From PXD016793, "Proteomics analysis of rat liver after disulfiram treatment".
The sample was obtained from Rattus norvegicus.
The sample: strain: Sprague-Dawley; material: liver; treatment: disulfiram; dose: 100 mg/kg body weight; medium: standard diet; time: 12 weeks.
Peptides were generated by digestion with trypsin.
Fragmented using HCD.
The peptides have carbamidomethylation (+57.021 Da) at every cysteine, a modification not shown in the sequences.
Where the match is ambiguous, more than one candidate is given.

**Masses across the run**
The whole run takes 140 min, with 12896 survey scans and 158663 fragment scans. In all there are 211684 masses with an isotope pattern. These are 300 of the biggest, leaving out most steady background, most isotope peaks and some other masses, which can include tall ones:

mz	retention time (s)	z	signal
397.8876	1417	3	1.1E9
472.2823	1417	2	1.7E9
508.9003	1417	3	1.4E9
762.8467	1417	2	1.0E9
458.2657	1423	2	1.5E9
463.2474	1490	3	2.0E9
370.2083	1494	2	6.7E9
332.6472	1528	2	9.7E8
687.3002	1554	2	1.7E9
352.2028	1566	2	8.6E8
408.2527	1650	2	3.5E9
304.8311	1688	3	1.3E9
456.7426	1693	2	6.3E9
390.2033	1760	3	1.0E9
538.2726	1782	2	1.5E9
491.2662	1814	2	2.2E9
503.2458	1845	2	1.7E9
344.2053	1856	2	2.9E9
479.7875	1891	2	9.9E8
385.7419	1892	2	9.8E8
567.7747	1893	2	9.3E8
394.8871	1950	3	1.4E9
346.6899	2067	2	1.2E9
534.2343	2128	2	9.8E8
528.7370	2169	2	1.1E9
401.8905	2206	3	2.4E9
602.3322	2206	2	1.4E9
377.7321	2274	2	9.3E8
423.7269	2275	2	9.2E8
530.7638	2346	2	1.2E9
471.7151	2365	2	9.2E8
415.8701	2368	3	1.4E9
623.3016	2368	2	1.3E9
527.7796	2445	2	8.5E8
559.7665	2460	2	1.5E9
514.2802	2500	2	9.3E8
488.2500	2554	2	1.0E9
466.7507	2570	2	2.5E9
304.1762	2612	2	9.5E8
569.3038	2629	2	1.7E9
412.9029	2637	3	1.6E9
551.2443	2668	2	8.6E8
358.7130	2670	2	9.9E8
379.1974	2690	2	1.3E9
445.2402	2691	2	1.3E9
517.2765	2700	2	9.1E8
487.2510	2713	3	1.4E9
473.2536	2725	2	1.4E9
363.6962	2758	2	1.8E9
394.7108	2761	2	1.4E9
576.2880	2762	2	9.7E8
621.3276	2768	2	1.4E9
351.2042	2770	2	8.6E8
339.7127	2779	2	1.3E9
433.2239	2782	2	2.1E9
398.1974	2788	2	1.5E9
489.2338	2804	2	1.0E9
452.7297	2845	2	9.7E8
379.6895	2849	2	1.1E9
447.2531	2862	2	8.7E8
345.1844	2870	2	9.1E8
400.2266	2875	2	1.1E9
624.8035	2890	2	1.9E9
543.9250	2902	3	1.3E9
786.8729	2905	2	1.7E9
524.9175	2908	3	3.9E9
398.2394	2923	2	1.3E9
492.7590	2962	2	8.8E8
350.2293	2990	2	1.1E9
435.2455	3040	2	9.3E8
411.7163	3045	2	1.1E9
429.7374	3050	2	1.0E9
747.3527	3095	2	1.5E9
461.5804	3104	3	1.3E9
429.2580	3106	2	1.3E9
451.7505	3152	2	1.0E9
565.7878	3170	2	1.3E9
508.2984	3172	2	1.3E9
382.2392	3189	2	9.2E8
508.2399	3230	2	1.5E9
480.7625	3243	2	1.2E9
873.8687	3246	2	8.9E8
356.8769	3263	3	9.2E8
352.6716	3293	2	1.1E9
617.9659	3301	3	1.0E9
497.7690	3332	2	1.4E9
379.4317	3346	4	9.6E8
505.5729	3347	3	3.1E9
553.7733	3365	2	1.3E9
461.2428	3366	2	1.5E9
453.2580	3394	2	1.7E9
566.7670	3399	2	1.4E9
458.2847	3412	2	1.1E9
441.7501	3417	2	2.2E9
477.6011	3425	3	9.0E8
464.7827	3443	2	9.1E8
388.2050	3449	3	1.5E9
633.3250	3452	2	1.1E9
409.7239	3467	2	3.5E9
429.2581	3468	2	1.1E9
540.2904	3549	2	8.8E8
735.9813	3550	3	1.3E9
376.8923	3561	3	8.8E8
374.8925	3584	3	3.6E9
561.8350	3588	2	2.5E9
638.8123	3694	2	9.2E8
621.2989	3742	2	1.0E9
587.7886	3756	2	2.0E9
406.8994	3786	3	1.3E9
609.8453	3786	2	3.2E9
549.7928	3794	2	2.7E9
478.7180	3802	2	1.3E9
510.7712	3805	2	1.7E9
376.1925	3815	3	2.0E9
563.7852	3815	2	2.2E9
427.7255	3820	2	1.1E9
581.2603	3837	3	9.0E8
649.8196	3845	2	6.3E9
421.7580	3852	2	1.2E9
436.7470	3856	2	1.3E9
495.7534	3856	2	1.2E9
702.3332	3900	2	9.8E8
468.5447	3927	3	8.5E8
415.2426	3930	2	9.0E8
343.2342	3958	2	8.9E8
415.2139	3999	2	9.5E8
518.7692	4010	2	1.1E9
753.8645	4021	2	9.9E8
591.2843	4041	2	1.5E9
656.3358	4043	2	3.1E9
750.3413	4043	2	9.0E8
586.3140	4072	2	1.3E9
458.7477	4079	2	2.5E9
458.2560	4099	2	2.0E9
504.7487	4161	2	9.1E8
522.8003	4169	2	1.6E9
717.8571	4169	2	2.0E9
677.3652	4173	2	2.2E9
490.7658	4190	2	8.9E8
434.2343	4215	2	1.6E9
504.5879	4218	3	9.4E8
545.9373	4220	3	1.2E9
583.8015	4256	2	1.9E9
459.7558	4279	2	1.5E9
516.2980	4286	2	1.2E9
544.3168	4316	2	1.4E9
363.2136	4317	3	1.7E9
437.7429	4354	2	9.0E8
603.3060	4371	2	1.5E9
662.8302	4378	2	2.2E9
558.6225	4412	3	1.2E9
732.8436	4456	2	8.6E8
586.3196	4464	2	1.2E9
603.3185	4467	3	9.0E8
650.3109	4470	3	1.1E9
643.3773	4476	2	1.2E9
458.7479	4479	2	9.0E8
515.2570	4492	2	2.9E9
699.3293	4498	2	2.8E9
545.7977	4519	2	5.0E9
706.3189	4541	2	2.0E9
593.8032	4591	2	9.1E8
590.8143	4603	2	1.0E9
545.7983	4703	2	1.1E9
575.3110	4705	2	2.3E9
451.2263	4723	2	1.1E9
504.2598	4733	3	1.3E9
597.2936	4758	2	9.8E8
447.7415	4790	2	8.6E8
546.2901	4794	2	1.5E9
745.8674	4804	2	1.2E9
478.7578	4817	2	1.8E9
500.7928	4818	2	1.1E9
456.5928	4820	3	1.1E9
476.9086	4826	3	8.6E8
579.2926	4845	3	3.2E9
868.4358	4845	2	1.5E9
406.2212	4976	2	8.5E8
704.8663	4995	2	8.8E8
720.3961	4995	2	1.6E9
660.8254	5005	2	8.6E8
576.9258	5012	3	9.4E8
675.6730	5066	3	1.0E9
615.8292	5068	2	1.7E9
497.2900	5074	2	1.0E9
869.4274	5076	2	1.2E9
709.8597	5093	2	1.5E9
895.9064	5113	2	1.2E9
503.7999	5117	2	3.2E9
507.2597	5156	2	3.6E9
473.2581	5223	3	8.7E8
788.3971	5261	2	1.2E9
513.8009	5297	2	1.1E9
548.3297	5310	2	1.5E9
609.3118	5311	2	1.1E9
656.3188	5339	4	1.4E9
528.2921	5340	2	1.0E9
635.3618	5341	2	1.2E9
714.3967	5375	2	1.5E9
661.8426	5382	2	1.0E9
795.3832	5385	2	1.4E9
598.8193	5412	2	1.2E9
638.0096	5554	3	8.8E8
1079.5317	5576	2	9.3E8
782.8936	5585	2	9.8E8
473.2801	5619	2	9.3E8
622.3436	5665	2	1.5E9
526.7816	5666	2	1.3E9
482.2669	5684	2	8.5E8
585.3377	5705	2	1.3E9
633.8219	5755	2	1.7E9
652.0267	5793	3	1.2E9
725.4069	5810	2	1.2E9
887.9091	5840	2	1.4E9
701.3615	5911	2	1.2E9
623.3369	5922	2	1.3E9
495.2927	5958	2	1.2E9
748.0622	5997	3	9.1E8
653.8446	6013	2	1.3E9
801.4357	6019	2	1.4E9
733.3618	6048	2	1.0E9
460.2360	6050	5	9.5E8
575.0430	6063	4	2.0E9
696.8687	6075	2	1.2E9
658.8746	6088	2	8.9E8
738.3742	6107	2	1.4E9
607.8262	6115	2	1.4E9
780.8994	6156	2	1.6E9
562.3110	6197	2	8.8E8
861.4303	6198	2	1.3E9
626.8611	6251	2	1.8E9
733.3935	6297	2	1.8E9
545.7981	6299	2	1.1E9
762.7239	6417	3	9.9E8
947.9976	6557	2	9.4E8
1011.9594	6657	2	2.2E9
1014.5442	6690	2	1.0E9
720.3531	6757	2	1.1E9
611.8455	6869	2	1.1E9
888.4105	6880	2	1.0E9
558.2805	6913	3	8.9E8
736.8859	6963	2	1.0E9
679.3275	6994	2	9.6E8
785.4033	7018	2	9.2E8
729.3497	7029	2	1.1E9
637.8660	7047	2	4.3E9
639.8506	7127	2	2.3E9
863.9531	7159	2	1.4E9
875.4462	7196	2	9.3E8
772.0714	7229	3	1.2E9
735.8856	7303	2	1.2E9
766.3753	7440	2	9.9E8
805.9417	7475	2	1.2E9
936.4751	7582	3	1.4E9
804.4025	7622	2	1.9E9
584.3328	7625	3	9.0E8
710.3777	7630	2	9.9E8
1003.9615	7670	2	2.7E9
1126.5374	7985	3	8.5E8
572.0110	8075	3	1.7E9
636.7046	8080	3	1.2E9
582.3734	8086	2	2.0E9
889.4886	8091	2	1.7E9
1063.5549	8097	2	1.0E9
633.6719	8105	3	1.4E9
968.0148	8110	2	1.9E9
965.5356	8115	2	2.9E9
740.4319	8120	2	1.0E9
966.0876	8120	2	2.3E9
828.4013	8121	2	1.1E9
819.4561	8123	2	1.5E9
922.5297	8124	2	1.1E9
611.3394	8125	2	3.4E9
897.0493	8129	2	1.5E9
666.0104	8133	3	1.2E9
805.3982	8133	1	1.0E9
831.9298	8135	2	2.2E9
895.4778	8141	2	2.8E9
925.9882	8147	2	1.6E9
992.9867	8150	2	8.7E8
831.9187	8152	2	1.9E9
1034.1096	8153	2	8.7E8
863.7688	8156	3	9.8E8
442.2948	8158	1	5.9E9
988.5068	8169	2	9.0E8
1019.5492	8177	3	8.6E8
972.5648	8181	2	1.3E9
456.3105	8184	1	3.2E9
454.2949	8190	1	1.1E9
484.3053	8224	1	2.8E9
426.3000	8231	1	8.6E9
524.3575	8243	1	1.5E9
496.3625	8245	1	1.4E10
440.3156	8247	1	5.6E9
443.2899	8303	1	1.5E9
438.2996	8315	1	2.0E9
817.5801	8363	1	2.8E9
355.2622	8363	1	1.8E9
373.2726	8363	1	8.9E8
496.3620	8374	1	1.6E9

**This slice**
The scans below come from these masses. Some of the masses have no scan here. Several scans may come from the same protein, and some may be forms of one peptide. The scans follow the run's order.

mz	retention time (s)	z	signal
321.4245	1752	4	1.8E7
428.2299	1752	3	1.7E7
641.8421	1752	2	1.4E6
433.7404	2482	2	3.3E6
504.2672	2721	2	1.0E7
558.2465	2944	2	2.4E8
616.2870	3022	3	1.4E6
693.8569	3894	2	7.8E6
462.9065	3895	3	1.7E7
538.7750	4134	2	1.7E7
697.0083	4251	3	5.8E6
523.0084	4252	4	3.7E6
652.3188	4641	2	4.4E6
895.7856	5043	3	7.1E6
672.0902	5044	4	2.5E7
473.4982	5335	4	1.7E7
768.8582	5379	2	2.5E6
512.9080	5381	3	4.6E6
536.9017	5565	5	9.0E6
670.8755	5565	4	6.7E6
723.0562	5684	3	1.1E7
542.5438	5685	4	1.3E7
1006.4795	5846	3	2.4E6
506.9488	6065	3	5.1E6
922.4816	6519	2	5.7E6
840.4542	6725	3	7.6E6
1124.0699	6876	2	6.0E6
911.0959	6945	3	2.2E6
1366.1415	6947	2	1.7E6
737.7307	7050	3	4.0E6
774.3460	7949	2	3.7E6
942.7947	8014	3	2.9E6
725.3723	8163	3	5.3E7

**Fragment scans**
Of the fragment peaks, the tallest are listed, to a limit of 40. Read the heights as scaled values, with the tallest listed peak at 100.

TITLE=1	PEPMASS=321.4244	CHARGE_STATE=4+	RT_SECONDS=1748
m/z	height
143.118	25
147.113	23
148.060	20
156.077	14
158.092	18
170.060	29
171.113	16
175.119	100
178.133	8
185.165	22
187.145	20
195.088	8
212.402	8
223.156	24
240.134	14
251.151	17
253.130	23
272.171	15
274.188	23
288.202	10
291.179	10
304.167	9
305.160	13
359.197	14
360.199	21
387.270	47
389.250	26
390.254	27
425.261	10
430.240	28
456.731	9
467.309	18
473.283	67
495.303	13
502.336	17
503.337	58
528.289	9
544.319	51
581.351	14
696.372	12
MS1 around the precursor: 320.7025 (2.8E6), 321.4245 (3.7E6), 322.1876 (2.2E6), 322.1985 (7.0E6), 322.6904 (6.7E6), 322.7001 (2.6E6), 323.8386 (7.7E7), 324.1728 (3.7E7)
Likeliest peptide: IEKDTDGHLVR, very high, 99%
From: Na(+)/H(+) exchange regulatory cofactor NHE-RF3 (Pdzk1, Q9JJ40)
Fragment matches: 175.12 y1 | 387.27 y3 | 274.19 y2 | 158.09 y1-NH3 | 581.35 y5 | 696.37 y6 | 291.18 y5 2+ | 456.73 y8 2+

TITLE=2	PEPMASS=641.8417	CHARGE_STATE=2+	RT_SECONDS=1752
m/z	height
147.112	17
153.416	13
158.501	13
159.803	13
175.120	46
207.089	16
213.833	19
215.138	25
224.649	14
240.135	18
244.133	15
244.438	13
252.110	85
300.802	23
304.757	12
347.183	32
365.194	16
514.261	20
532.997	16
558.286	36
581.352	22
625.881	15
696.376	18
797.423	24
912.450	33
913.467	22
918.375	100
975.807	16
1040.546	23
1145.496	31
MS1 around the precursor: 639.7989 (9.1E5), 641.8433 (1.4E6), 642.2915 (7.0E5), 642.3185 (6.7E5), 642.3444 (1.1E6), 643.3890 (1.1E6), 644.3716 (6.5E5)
The same neutral mass as scan 1, in a different charge state and at about the same time. Recurring here: scan 1's y1, y5 and y6.
Likeliest peptide: IEKDTDGHLVR, very high, 99%
From: Na(+)/H(+) exchange regulatory cofactor NHE-RF3 (Pdzk1, Q9JJ40)
Fragment matches: 175.12 y1 | 912.45 y8 | 215.14 a2 | 797.42 y7 | 1040.55 y9 | 581.35 y5 | 696.38 y6

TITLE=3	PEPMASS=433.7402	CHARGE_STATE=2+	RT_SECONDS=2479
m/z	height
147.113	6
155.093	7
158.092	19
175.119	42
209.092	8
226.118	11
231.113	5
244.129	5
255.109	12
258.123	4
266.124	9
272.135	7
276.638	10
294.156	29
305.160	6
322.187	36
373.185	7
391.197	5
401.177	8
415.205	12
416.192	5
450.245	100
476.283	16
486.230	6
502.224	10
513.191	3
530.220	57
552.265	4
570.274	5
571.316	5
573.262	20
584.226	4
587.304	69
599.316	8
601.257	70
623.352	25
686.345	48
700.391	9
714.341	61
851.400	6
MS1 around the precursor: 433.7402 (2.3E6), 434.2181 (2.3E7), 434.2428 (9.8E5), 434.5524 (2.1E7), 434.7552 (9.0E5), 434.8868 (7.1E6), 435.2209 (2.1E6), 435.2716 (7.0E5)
Likeliest peptide: DKFTISR, high, 95%
From: Ig-like domain-containing protein (A0ABK0M4I6)
Fragment matches: 175.12 y1 | 623.35 y5 | 158.09 y1-NH3 | 476.28 y4 | 226.12 b2-H2O | 373.19 b3-H2O | 391.20 b3 | 244.13 b2

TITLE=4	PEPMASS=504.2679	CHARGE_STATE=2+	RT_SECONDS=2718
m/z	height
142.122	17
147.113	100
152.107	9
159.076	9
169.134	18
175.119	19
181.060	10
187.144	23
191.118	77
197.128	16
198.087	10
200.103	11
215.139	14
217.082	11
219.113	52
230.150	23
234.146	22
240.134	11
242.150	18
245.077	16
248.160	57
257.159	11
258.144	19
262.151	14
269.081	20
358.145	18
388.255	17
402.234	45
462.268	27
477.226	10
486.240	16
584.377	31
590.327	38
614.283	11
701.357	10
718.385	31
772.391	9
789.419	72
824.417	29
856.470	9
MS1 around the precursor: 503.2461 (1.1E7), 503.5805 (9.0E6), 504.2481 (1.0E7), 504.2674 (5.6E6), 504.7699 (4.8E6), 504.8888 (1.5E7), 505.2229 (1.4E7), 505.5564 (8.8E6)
Likeliest peptide: AFAQQSLSR, very high, 99%
From: Nicotinate phosphoribosyltransferase (Naprt, Q6XQN1)
Fragment matches: 191.12 a2 | 789.42 y7 | 219.11 b2 | 590.33 y5 | 718.39 y6 | 462.27 y4 | 175.12 y1 | 262.15 y2 | 701.36 y6-NH3 | 772.39 y7-NH3

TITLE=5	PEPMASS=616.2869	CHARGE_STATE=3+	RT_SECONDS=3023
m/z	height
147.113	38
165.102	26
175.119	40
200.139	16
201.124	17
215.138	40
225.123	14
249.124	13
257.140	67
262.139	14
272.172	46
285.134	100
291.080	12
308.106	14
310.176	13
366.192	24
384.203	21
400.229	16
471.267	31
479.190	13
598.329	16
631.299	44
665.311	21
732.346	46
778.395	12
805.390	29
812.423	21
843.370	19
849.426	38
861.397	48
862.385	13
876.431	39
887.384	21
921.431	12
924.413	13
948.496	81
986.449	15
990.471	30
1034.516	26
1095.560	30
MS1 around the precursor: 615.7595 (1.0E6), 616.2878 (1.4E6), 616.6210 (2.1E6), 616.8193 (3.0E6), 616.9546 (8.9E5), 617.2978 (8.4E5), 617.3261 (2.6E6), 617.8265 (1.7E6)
Likeliest peptide: KPDLGM[Oxidation]N[Deamidated]GGVETCAQPR, moderate, 80% / KP[Oxidation]DLGMN[Deamidated]GGVETCAQPR, very low, 5% / something else, very low, 15%
From: Na(+)/H(+) exchange regulatory cofactor NHE-RF3 (Pdzk1, Q9JJ40)
Fragment matches, taking the likeliest candidate: 861.40 y7 | 272.17 y2 | 732.35 y6 | 631.30 y5 | 175.12 y1 | 471.27 y4 | 887.38 b9 | 843.37 y7-H2O | 400.23 y3 | 986.45 b10

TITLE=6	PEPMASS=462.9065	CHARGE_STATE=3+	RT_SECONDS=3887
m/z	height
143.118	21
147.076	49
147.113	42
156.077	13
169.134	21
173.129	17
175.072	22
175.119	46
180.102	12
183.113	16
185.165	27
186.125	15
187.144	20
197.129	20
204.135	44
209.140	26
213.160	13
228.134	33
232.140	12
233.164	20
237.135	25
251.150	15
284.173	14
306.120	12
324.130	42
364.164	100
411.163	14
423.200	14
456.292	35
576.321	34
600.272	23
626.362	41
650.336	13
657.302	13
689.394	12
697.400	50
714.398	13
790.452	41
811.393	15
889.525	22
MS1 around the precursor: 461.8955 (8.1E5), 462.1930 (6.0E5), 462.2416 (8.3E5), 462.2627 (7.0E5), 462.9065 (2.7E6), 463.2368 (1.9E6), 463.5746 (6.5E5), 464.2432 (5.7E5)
Likeliest peptide: SSGEHVTLLVCGK, very high, 99%
From: Na(+)/H(+) exchange regulatory cofactor NHE-RF3 (Pdzk1, Q9JJ40)
Fragment matches: 364.16 y3 | 147.08 a2 | 204.14 y2 | 324.13 int GEH | 147.11 y1 | 790.45 y7 | 576.32 y5 | 889.53 y8 | 175.07 b2 | 811.39 b8 | 186.13 y2-H2O | 423.20 int GEHV | 411.16 int SGEH | 650.34 y12 2+ | 306.12 int GEH-H2O | 689.39 y6

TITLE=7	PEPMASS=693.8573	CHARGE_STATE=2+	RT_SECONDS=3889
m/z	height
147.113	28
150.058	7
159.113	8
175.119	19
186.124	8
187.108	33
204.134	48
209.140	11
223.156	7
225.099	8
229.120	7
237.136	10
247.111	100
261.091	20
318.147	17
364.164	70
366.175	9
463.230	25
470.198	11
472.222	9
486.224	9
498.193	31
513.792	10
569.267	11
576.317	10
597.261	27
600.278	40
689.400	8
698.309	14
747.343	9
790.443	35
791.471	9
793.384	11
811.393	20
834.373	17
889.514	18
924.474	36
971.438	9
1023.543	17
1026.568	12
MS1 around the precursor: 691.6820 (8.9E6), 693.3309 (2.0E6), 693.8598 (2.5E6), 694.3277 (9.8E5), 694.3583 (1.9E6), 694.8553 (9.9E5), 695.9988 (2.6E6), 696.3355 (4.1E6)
Same neutral mass as scan 6, at another charge and at about the same time. Recurring here: that scan's b8, y1, y2, y3, y5, y6, y7 and y8.
Likeliest peptide: SSGEHVTLLVCGK, very high, 99%
From: Na(+)/H(+) exchange regulatory cofactor NHE-RF3 (Pdzk1, Q9JJ40)
Fragment matches: 364.16 y3 | 204.13 y2 | 924.47 b9 | 790.44 y7 | 187.11 y2-NH3 | 498.19 b5 | 147.11 y1 | 597.26 b6 | 463.23 y4 | 811.39 b8 | 889.51 y8 | 1023.54 b10 | 698.31 b7 | 1026.57 y9 | 470.20 a5 | 569.27 a6 | 793.38 b8-H2O | 209.14 int HV-CO | 576.32 y5 | 513.79 y9 2+ | 237.14 int HV | 366.18 int EHV | 186.12 y2-H2O | 689.40 y6

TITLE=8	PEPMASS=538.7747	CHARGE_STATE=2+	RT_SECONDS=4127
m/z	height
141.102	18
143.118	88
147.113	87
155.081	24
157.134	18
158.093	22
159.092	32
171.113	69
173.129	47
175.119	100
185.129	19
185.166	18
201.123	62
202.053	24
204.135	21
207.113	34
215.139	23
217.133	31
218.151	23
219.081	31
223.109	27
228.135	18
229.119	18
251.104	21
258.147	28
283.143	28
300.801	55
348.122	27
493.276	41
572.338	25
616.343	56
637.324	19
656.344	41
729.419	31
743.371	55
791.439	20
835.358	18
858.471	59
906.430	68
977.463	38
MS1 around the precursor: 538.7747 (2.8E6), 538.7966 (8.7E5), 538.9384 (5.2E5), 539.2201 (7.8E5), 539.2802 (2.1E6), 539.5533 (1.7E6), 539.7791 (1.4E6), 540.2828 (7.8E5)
Likeliest peptide: VAYSYFQAK, very high, 99%
From: Na(+)/H(+) exchange regulatory cofactor NHE-RF3 (Pdzk1, Q9JJ40)
Fragment matches: 143.12 a2 | 147.11 y1 | 171.11 b2 | 906.43 y7 | 201.12 y2-NH3 | 743.37 y6 | 493.28 y4 | 656.34 y5 | 977.46 y8 | 218.15 y2

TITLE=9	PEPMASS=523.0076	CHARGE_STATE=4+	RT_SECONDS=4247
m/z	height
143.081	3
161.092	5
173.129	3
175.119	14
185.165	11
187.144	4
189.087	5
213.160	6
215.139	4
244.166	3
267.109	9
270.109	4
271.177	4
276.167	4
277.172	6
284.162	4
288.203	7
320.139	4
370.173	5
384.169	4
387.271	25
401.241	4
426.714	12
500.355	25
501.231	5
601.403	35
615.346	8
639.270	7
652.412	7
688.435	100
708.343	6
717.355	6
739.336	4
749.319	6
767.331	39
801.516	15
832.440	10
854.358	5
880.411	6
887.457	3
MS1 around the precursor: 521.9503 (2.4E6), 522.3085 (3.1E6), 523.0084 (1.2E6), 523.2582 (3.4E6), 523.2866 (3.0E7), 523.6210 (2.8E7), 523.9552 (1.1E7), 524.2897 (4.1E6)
Likeliest peptide: HREEGVPGDPGAGLEDNLAR, high, 90%
From: alpha-1,2-Mannosidase (Man1a1, A0A0G2JW29)
Fragment matches: 175.12 y1 | 717.36 y6 | 708.34 b6 | 887.46 y8
Further peaks fit a co-eluting peptide: HEKEDGAISTIVLR (3+), giving 267.11 b2 | 288.20 y2 | 387.27 y3 | 500.36 y4 | 601.40 y5 | 639.27 b5 | 688.44 y6 | 767.33 b7 | 801.52 y7 | 880.41 b8

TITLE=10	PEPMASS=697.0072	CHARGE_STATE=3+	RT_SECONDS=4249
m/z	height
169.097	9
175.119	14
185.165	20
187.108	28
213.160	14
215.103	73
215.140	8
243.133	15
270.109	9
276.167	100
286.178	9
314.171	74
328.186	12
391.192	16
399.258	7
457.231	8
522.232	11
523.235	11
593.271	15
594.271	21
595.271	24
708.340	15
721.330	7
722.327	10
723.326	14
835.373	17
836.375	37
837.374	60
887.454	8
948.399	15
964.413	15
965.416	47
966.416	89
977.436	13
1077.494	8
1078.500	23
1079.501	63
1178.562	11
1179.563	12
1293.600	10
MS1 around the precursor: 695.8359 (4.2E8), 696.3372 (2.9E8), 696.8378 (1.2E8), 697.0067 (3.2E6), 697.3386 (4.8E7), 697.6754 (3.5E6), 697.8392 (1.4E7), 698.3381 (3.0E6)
Same neutral mass as scan 9, at another charge and at about the same time. The peaks in common include scan 9's b6, y1 and y8.
Likeliest peptide: HREEGVPGDPGAGLEDNLAR, low, 60% / something else, low, 40%
From: alpha-1,2-Mannosidase (Man1a1, A0A0G2JW29), if the peptide is right
Fragment matches: 593.27 b12-NH3 2+ | 708.34 b6 | 175.12 y1 | 977.44 b9 | 887.45 y8
Further peaks fit a co-eluting peptide: VDVLENQAMDTR (2+), giving 215.10 b2 | 276.17 y2 | 314.17 b3 | 391.19 y3 | 522.23 y4 | 721.33 y6 | 835.37 y7 | 964.41 y8 | 1077.49 y9

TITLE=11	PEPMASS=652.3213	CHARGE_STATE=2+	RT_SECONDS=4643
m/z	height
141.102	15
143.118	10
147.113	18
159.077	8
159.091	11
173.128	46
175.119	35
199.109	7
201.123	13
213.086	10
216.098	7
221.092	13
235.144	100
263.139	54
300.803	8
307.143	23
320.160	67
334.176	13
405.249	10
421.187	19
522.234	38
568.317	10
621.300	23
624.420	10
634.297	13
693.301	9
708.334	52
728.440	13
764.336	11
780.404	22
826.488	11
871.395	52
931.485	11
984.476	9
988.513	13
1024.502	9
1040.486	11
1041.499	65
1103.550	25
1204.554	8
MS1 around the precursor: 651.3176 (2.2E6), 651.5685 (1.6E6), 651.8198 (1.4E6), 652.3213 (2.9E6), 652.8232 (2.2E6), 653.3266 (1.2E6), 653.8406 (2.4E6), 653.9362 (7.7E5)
Likeliest peptide: VYGLYSVTNCK, very high, 99%
From: Tyrosine-protein phosphatase non-receptor type 6 (Ptpn6, P81718)
Fragment matches: 235.14 a2 | 320.16 b3 | 1041.50 y9 | 263.14 b2 | 871.40 y7 | 708.33 y6 | 173.13 int VT-CO | 522.23 y4 | 621.30 y5 | 307.14 y2 | 421.19 y3 | 147.11 y1 | 201.12 int VT | 221.09 int YG | 334.18 int YGL | 984.48 y8 | 1204.55 y10 | 216.10 int TN

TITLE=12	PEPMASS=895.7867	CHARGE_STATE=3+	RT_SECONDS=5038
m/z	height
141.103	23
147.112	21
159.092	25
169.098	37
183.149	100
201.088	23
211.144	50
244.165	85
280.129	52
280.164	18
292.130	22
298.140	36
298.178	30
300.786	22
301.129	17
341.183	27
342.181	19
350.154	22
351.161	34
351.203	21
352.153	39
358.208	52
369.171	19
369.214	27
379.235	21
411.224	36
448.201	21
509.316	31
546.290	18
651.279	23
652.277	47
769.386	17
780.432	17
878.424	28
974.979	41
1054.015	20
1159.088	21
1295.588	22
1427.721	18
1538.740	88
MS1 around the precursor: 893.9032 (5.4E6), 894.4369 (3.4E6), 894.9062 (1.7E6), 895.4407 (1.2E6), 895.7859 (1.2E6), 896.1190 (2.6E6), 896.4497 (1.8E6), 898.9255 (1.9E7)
Likeliest peptide: EAPAPISAPLEAPGSATTEDVGDHKPK, high, 90%
From: Na(+)/H(+) exchange regulatory cofactor NHE-RF3 (Pdzk1, Q9JJ40)
Fragment matches: 183.15 int PI-CO | 1538.74 y15 | 244.17 y2 | 280.13 b3-H2O | 211.14 int PI | 974.98 y19 2+ | 169.10 int AP | 411.22 int APLE | 298.14 b3 | 351.16 b4-H2O | 509.32 y4 | 878.42 y8-NH3 | 341.18 y6 2+ | 369.21 int APIS | 141.10 int AP-CO | 201.09 b2 | 379.24 int PAPI | 1159.09 y23 2+ | 147.11 y1 | 1054.02 y21 2+ | 369.17 b4 | 780.43 y7

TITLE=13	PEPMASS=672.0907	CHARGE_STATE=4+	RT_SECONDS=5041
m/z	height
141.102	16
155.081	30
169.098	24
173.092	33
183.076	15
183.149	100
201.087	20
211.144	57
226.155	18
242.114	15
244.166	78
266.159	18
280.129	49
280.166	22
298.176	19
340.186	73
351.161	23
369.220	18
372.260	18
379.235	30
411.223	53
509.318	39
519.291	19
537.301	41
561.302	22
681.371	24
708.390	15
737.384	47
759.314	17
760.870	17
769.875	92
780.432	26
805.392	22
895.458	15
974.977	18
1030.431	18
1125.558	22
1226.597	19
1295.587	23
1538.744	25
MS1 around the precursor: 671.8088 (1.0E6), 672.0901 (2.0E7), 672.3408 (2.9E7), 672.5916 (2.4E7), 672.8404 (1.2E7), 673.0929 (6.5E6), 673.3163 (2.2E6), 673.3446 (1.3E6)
Same neutral mass as scan 12, at another charge and at about the same time. The peaks in common include that scan's b2, y2, y4, y7, y15 and y19 2+.
Likeliest peptide: EAPAPISAPLEAPGSATTEDVGDHKPK, high, 90%
From: Na(+)/H(+) exchange regulatory cofactor NHE-RF3 (Pdzk1, Q9JJ40)
Fragment matches: 183.15 int PI-CO | 769.88 y15 2+ | 244.17 y2 | 340.19 int PLE | 211.14 int PI | 411.22 int APLE | 280.13 b3-H2O | 737.38 b8 | 537.30 int PAPISA | 509.32 y4 | 173.09 a2 | 379.24 int PAPI | 155.08 int PG | 780.43 y7 | 1538.74 y15 | 169.10 int AP | 681.37 y6 | 351.16 b4-H2O | 280.17 int PIS-H2O | 1125.56 y10 | 805.39 y16 2+ | 561.30 b6-H2O | 201.09 b2 | 1226.60 y11 | 298.18 int PIS | 226.16 y2-H2O | 372.26 y3 | 266.16 int HK | 974.98 y19 2+ | 760.87 y15-H2O 2+ | 141.10 int AP-CO | 895.46 y8 | 242.11 int PGS | 183.08 b2-H2O

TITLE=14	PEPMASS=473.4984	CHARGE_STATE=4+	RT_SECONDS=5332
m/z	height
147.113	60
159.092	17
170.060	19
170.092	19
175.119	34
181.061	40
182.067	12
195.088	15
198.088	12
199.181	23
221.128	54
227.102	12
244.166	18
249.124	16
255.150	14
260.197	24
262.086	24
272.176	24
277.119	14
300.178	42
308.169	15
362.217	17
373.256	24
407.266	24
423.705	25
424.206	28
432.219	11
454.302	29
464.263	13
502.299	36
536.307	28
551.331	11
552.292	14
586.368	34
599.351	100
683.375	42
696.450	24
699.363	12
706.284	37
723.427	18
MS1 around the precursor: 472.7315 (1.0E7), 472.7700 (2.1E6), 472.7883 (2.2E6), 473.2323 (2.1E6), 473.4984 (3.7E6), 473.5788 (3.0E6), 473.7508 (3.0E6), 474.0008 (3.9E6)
Likeliest peptide: LIKEDDSYGFHLNAIR, high, 90%
From: Na(+)/H(+) exchange regulatory cofactor NHE-RF3 (Pdzk1, Q9JJ40)
Fragment matches: 175.12 y1 | 586.37 y5 | 199.18 a2 | 723.43 y6 | 362.22 y6 2+ | 464.26 y8 2+
Further peaks fit a co-eluting peptide: KM[Oxidation]WDELPEVVR (3+), giving 373.26 y3 | 502.30 y4 | 599.35 y5 | 706.28 b5

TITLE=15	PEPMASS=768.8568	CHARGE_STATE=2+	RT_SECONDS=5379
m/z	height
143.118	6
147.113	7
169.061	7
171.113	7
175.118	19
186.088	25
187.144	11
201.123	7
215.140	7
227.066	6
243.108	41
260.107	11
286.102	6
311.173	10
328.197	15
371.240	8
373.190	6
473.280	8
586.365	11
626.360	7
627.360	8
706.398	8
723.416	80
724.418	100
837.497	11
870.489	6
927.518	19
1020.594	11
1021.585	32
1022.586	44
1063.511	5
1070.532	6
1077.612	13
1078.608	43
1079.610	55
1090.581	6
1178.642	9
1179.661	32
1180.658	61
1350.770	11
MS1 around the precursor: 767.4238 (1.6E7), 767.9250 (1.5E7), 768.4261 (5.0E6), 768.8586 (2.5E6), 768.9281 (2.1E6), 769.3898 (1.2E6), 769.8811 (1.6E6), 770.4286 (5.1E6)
Against scan 14, the neutral mass is about 354.27 Da lighter. The peaks in common include that scan's y1, y5 and y6.
Likeliest peptide: EDDSYGFHLNAIR, very high, 99%
From: Na(+)/H(+) exchange regulatory cofactor NHE-RF3 (Pdzk1, Q9JJ40)
Fragment matches: 723.42 y6 | 175.12 y1 | 927.52 y8 | 586.37 y5 | 473.28 y4 | 706.40 y6-NH3 | 870.49 y7 | 1090.58 y9 | 227.07 b2-H2O
Further peaks fit a co-eluting peptide: GQGLTGPSLPPGTPVR (2+), giving 186.09 b2 | 243.11 b3 | 371.24 y3 | 626.36 y6 | 1178.64 y12

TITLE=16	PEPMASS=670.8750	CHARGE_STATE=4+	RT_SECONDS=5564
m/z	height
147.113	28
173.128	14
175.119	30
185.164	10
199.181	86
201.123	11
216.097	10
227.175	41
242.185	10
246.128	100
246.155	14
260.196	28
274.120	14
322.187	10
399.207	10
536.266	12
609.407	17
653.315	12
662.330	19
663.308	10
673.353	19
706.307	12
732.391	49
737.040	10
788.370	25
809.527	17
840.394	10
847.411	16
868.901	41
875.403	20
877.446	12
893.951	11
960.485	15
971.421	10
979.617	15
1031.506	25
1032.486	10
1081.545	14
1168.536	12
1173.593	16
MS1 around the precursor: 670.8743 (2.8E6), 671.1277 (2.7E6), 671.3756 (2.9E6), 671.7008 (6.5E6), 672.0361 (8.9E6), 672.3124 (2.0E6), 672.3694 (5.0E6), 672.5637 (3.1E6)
Likeliest peptide: ILKDQDTLSQHGIHDGLTVHLVIK, high, 90%
From: Ubiquilin-1 (Ubqln1, Q9JJP9)
Fragment matches: 199.18 a2 | 227.18 b2 | 147.11 y1 | 260.20 y2 | 809.53 y7 | 609.41 y5 | 979.62 y9 | 399.21 b7-NH3 2+ | 242.19 y2-H2O | 737.04 b20 3+

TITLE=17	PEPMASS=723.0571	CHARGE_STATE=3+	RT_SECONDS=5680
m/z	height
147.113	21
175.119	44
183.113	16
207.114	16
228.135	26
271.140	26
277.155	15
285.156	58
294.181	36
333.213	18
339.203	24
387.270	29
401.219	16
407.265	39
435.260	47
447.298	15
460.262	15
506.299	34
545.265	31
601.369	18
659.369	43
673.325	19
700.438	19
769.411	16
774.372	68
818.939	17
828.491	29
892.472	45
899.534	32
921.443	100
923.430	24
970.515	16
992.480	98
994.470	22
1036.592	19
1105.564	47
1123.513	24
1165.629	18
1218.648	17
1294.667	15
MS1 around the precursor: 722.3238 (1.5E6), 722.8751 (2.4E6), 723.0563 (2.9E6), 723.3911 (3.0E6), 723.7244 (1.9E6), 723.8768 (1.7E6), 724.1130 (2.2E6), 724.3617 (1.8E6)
Likeliest peptide: INGVFVDKEEHAQVVDLVR, very high, 99%
From: Na(+)/H(+) exchange regulatory cofactor NHE-RF3 (Pdzk1, Q9JJ40)
Fragment matches: 285.16 b3 | 892.47 y15 2+ | 175.12 y1 | 899.53 y8 | 387.27 y3 | 828.49 y7 | 228.14 b2 | 271.14 int NGV | 1036.59 y9 | 700.44 y6 | 601.37 y5 | 1165.63 y10 | 818.94 y14 2+ | 769.41 y13 2+ | 970.52 y17 2+ | 1294.67 y11

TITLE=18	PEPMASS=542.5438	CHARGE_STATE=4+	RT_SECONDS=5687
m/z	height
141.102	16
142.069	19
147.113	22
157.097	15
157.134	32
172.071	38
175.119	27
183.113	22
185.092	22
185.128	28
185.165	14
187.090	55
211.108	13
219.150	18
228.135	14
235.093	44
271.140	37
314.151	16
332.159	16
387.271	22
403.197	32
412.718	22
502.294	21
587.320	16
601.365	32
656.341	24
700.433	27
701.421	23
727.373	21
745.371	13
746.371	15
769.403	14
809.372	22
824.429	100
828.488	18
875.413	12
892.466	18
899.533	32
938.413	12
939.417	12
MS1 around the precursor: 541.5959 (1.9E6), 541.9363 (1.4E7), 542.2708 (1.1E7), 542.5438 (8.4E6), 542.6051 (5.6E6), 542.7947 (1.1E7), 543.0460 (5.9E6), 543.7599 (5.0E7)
The same neutral mass as scan 17, at another charge and at about the same time. Recurring here: that scan's y1, y3, y5, y6, y7, y8, y13 2+ and y15 2+.
Likeliest peptide: INGVFVDKEEHAQVVDLVR, very high, 99%
From: Na(+)/H(+) exchange regulatory cofactor NHE-RF3 (Pdzk1, Q9JJ40)
Fragment matches: 824.43 b15-H2O 2+ | 271.14 int NGV | 899.53 y8 | 601.37 y5 | 175.12 y1 | 700.43 y6 | 387.27 y3 | 727.37 b7-H2O | 502.29 y4 | 892.47 y15 2+ | 828.49 y7 | 769.40 y13 2+ | 228.14 b2 | 211.11 b2-NH3

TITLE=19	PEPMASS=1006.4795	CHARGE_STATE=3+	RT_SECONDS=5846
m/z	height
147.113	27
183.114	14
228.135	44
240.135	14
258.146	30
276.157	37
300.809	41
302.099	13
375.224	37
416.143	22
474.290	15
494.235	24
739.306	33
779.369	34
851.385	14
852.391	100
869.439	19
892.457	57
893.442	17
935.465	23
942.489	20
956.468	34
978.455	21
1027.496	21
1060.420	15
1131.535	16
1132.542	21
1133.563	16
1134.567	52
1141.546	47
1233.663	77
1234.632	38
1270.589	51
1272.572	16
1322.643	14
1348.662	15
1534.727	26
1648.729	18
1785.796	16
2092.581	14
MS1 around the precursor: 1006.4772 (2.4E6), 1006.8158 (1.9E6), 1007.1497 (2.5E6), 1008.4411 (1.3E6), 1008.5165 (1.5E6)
Likeliest peptide: AGVLADDHLIEVN[Deamidated]GENVENASHEEVVEK, high, 85% / something else, very low, 15%
From: Na(+)/H(+) exchange regulatory cofactor NHE-RF3 (Pdzk1, Q9JJ40)
Fragment matches: 1233.66 b12 | 892.46 b9 | 1134.57 b11 | 1270.59 y11 | 1141.55 y10 | 228.14 b3 | 276.16 y2 | 375.22 y3 | 779.37 b8 | 956.47 y8 | 258.15 y2-H2O | 147.11 y1 | 1534.73 b15 | 416.14 int N[Deamidated]GEN | 1027.50 y9 | 869.44 y7 | 1272.57 b24 2+ | 474.29 y4 | 1348.66 b13 | 302.10 int ADD

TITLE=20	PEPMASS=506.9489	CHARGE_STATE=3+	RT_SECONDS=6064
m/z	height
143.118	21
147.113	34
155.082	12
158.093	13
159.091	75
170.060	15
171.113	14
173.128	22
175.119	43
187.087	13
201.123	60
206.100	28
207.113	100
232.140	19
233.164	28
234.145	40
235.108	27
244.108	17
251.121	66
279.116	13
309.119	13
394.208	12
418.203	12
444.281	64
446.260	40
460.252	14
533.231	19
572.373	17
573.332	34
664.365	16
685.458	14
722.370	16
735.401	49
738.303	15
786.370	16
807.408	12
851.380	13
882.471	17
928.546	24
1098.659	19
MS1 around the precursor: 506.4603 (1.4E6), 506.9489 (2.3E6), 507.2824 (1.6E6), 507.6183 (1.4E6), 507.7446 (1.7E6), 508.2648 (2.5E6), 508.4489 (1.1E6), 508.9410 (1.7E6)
Likeliest peptide: YAWGLNELKPISK, very high, 99%
From: alpha-1,2-Mannosidase (Man1a1, A0A0G2JW29)
Fragment matches: 207.11 a2 | 159.09 W immonium | 444.28 y4 | 234.15 y2 | 147.11 y1 | 235.11 b2 | 928.55 y8 | 1098.66 y10 | 572.37 y5 | 685.46 y6
Further peaks fit a co-eluting peptide: MFAAFPTTK (2+), giving 279.12 b2 | 446.26 y4 | 664.37 y6 | 735.40 y7 | 882.47 y8

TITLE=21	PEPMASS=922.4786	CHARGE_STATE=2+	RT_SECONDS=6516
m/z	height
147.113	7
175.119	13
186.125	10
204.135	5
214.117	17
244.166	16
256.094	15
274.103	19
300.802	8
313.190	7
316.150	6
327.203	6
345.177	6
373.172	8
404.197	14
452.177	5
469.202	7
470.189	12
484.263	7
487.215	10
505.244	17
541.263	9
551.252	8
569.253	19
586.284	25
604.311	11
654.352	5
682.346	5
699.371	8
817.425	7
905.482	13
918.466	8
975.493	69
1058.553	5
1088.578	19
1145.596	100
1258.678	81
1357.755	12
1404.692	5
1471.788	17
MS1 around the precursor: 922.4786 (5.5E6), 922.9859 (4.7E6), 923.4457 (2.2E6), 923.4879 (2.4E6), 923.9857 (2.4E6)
Likeliest peptide: GSEVNVIGIGTNVVTCPK, high, 90%
From: Nicotinate phosphoribosyltransferase (Naprt, Q6XQN1)
Fragment matches: 1145.60 y11 | 1258.68 y12 | 975.49 y9 | 586.28 b6 | 274.10 b3 | 1088.58 y10 | 569.25 b6-NH3 | 1471.79 y14 | 505.24 y4 | 214.12 int VN | 244.17 y2 | 256.09 b3-H2O | 404.20 y3 | 470.19 b5-NH3 | 1357.76 y13 | 604.31 y5 | 487.22 b5 | 186.13 int VN-CO | 373.17 b4 | 699.37 b7 | 918.47 y8 | 313.19 int VNV | 147.11 y1 | 817.43 y7 | 469.20 b5-H2O | 345.18 a4 | 327.20 int NVI | 316.15 int SEV | 682.35 b7-NH3

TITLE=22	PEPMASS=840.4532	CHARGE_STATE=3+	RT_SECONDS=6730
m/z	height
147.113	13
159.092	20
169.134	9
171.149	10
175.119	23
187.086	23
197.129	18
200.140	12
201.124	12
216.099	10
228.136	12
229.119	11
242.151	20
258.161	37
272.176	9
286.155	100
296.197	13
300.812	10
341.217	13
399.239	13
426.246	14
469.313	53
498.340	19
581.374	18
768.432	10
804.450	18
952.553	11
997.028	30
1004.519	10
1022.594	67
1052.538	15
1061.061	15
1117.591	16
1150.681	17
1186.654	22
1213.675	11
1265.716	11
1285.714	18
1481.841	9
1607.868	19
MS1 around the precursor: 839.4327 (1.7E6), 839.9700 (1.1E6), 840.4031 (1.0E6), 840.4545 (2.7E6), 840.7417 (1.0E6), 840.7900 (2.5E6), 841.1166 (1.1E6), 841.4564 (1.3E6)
Likeliest peptide: VWLQGAQEPCTVKPAQVEPLLR, high, 90%
From: Nicotinate phosphoribosyltransferase (Naprt, Q6XQN1)
Fragment matches: 286.16 b2 | 1022.59 y9 | 258.16 a2 | 997.03 y18 2+ | 175.12 y1 | 242.15 int LQ | 159.09 W immonium | 498.34 y4 | 1607.87 y14 | 804.45 y14 2+ | 1150.68 y10 | 1117.59 y20 2+ | 1061.06 y19 2+ | 1052.54 y19-NH3 2+ | 399.24 b3 | 201.12 int TV | 228.14 int QV | 229.12 int VE
Further peaks fit a co-eluting peptide: AKPVVSFIAGITAPPGR (2+), giving 200.14 b2 | 426.25 y4 | 768.43 y8 | 952.55 y10 | 1186.65 y12 | 1481.84 y15

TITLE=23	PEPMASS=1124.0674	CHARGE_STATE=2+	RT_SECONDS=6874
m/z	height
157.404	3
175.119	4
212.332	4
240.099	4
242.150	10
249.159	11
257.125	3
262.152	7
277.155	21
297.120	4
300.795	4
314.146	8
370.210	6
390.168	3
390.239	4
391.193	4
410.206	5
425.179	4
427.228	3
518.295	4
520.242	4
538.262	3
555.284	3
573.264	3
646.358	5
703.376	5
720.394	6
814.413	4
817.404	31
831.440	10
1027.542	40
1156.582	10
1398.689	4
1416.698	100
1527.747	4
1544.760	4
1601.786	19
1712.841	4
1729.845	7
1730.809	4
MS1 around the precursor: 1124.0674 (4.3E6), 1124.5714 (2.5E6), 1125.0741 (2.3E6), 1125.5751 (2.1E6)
Likeliest peptide: LYLQQGQPYEPLPSLEESR, very high, 99%
From: Nicotinate phosphoribosyltransferase (Naprt, Q6XQN1)
Fragment matches: 1416.70 y12 | 1027.54 y9 | 817.40 y7 | 277.16 b2 | 1601.79 y14 | 249.16 a2 | 1156.58 y10 | 242.15 int LQ | 831.44 b7 | 314.15 int QQG | 1729.85 y15 | 262.15 y2 | 370.21 int LQQ | 646.36 b5 | 703.38 b6 | 1398.69 y12-H2O | 175.12 y1 | 390.24 b3 | 520.24 y4 | 814.41 b7-NH3 | 518.30 b4 | 391.19 y3 | 1527.75 y13-NH3 | 1544.76 y13 | 390.17 int PYE | 257.13 int QQ | 427.23 int LQQG

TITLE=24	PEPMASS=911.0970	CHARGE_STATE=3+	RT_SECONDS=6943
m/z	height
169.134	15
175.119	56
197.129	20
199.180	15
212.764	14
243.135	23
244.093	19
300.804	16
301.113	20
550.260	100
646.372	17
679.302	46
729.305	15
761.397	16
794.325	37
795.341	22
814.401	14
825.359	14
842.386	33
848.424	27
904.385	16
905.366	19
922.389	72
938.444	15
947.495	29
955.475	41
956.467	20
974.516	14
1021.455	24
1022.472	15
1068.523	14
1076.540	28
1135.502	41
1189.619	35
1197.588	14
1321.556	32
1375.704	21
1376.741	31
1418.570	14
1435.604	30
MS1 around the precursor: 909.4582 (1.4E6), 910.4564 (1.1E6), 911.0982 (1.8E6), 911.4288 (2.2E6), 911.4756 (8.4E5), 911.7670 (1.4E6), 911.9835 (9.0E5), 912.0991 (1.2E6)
Likeliest peptide: AGLENEDIIIEVNGENVQDEPYDR, very high, 99%
From: Na(+)/H(+) exchange regulatory cofactor NHE-RF3 (Pdzk1, Q9JJ40)
Fragment matches: 550.26 y4 | 922.39 y7 | 175.12 y1 | 679.30 y5 | 955.48 b9 | 1135.50 y9 | 794.33 y6 | 842.39 b8 | 1321.56 y11 | 1435.60 y12 | 1021.46 y8 | 243.14 int LE | 301.11 int NGE | 244.09 int EN | 905.37 y7-NH3 | 904.39 y7-H2O | 729.31 b7 | 938.44 b9-NH3 | 1197.59 b11 | 825.36 b8-NH3 | 1418.57 y12-NH3

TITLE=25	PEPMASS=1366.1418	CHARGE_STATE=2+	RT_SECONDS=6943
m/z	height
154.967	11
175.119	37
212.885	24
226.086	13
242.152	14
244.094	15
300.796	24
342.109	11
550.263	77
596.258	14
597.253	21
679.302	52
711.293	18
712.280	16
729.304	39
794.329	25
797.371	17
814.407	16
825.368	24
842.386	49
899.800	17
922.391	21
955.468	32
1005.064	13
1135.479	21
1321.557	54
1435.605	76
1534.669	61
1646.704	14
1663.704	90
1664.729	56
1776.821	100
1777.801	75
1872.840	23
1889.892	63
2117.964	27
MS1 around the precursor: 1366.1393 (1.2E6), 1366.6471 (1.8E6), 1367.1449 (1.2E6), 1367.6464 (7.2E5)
The same neutral mass as scan 24, in a different charge state and at about the same time. Recurring here: that scan's y1, y4, y5, y6, y7, y9, y11 and y12.
Likeliest peptide: AGLENEDIIIEVNGENVQDEPYDR, very high, 99%
From: Na(+)/H(+) exchange regulatory cofactor NHE-RF3 (Pdzk1, Q9JJ40)
Fragment matches: 1776.82 y15 | 1663.70 y14 | 550.26 y4 | 1435.61 y12 | 1889.89 y16 | 1534.67 y13 | 1321.56 y11 | 679.30 y5 | 842.39 b8 | 729.30 b7 | 175.12 y1 | 955.47 b9 | 2117.96 y18 | 794.33 y6 | 825.37 b8-NH3 | 1872.84 y16-NH3 | 597.25 b6-NH3 | 922.39 y7 | 1135.48 y9 | 711.29 b7-H2O | 712.28 b7-NH3 | 244.09 int EN | 596.26 b6-H2O | 1646.70 y14-NH3 | 242.15 b3

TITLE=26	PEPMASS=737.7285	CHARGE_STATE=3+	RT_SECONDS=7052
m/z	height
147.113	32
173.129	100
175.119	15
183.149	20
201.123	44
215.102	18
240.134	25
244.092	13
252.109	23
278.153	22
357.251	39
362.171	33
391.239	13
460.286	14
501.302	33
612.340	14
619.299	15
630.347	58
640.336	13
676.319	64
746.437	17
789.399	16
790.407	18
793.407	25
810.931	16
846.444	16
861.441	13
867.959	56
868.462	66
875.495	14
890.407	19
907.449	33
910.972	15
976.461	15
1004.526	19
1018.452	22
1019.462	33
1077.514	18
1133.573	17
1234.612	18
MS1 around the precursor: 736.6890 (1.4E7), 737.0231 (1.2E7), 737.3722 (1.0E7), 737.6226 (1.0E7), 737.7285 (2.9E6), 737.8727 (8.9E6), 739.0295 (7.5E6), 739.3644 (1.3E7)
Likeliest peptide: VDFLPPIGVENREPADATIR with an M+2 precursor, high, 90%
From: alpha-1,2-Mannosidase (Man1a1, A0A0G2JW29)
Fragment matches: 868.46 y16 2+ iso1 | 867.96 y16 2+ | 362.17 b3 | 215.10 b2 | 175.12 y1 | 460.29 y4

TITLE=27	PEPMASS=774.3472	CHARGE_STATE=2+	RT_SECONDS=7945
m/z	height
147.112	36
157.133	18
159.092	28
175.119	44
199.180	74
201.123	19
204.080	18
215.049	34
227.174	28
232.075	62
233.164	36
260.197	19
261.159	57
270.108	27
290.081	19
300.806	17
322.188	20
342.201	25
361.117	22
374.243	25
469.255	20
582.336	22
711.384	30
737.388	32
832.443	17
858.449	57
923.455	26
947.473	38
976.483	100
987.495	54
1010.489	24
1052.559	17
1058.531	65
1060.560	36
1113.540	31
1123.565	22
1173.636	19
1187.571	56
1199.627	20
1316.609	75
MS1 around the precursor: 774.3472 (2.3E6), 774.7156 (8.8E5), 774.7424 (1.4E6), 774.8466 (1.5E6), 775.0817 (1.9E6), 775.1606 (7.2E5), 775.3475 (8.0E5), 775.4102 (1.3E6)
Likeliest peptide: ACEEAEFELFFR, very high, 99%
From: Nicotinate phosphoribosyltransferase (Naprt, Q6XQN1)
Fragment matches: 1316.61 y10 | 1058.53 y8 | 232.08 b2 | 858.45 y6 | 1187.57 y9 | 987.50 y7 | 175.12 y1 | 711.38 y5 | 582.34 y4 | 361.12 b3 | 469.26 y3 | 322.19 y2 | 204.08 a2

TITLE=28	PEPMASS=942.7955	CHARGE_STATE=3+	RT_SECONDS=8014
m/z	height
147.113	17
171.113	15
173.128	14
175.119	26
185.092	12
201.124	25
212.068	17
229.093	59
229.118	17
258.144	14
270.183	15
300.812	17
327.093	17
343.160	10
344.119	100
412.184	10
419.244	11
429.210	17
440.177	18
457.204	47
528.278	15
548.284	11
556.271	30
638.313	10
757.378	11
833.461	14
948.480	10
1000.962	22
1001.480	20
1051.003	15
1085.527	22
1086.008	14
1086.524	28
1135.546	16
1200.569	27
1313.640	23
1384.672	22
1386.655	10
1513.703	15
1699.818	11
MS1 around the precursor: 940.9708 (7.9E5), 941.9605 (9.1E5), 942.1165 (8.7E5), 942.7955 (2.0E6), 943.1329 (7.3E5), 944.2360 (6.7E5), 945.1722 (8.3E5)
Likeliest peptide: NNDLVVAVNGESVEALDH[Oxidation]DGVVEM[Oxidation]IR, very low, 35% / something else, moderate, 65%
From: Na(+)/H(+) exchange regulatory cofactor NHE-RF3 (Pdzk1, Q9JJ40), if the peptide is right
Fragment matches: 344.12 b3 | 229.09 b2 | 457.20 b4 | 556.27 b5 | 1086.52 y20 2+ | 175.12 y1 | 201.12 int DL-CO | 1001.48 y18 2+ | 440.18 b4-NH3 | 212.07 b2-NH3 | 429.21 a4 | 327.09 b3-NH3 | 229.12 int DL | 171.11 int VA | 270.18 int VVA | 528.28 a5 | 1051.00 y19 2+ | 343.16 int NDL | 638.31 b6-NH3 | 1386.66 y12

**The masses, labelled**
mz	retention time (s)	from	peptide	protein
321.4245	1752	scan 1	IEKDTDGHLVR	Pdzk1
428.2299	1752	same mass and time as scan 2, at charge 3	IEKDTDGHLVR	Pdzk1
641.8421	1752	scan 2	IEKDTDGHLVR	Pdzk1
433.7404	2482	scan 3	DKFTISR	Ig-like domain-containing protein (A0ABK0M4I6)
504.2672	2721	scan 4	AFAQQSLSR	Naprt
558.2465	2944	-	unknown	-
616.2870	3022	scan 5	KPDLGM[Oxidation]N[Deamidated]GGVETCAQPR (site uncertain)	Pdzk1
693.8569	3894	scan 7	SSGEHVTLLVCGK	Pdzk1
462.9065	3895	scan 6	SSGEHVTLLVCGK	Pdzk1
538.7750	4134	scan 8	VAYSYFQAK	Pdzk1
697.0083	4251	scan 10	HREEGVPGDPGAGLEDNLAR (uncertain)	Man1a1, if the peptide is right
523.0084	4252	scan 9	HREEGVPGDPGAGLEDNLAR	Man1a1
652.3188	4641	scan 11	VYGLYSVTNCK	Ptpn6
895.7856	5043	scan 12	EAPAPISAPLEAPGSATTEDVGDHKPK	Pdzk1
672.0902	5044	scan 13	EAPAPISAPLEAPGSATTEDVGDHKPK	Pdzk1
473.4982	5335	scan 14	LIKEDDSYGFHLNAIR	Pdzk1
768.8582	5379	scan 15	EDDSYGFHLNAIR	Pdzk1
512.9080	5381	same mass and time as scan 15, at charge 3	EDDSYGFHLNAIR	Pdzk1
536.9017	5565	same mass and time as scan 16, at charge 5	ILKDQDTLSQHGIHDGLTVHLVIK	Ubqln1
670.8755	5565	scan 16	ILKDQDTLSQHGIHDGLTVHLVIK	Ubqln1
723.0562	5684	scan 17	INGVFVDKEEHAQVVDLVR	Pdzk1
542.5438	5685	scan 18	INGVFVDKEEHAQVVDLVR	Pdzk1
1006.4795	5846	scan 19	AGVLADDHLIEVN[Deamidated]GENVENASHEEVVEK	Pdzk1
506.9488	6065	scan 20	YAWGLNELKPISK	Man1a1
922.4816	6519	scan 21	GSEVNVIGIGTNVVTCPK	Naprt
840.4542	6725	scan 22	VWLQGAQEPCTVKPAQVEPLLR	Naprt
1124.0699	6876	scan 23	LYLQQGQPYEPLPSLEESR	Naprt
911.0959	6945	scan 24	AGLENEDIIIEVNGENVQDEPYDR	Pdzk1
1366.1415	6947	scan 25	AGLENEDIIIEVNGENVQDEPYDR	Pdzk1
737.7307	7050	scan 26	VDFLPPIGVENREPADATIR with an M+2 precursor	Man1a1
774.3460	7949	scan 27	ACEEAEFELFFR	Naprt
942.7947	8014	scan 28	NNDLVVAVNGESVEALDH[Oxidation]DGVVEM[Oxidation]IR (only a guess)	Pdzk1, if the peptide is right
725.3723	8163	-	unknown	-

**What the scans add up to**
- Scans 1, 2, 5, 6, 7, 8, 12, 13, 14, 15, 17, 18, 19, 24 and 25: 10 peptides of Na(+)/H(+) exchange regulatory cofactor NHE-RF3 (Pdzk1, Q9JJ40). These scans cover residues 26-36, 58-76, 118-134, 172-199, 351-377, 381-396, 415-438 and 445-466 of its 523 residues. Scan 28 may belong here too.
- Scans 4, 21, 22, 23 and 27: 5 peptides of Nicotinate phosphoribosyltransferase (Naprt, Q6XQN1). These scans cover residues 35-46, 370-387 and 454-503 of its 538 residues.
- Scans 9, 20 and 26: 3 peptides of alpha-1,2-Mannosidase (Man1a1, A0A0G2JW29). These scans cover residues 198-217, 268-287 and 307-319 of its 747 residues. Scan 10 may belong here too.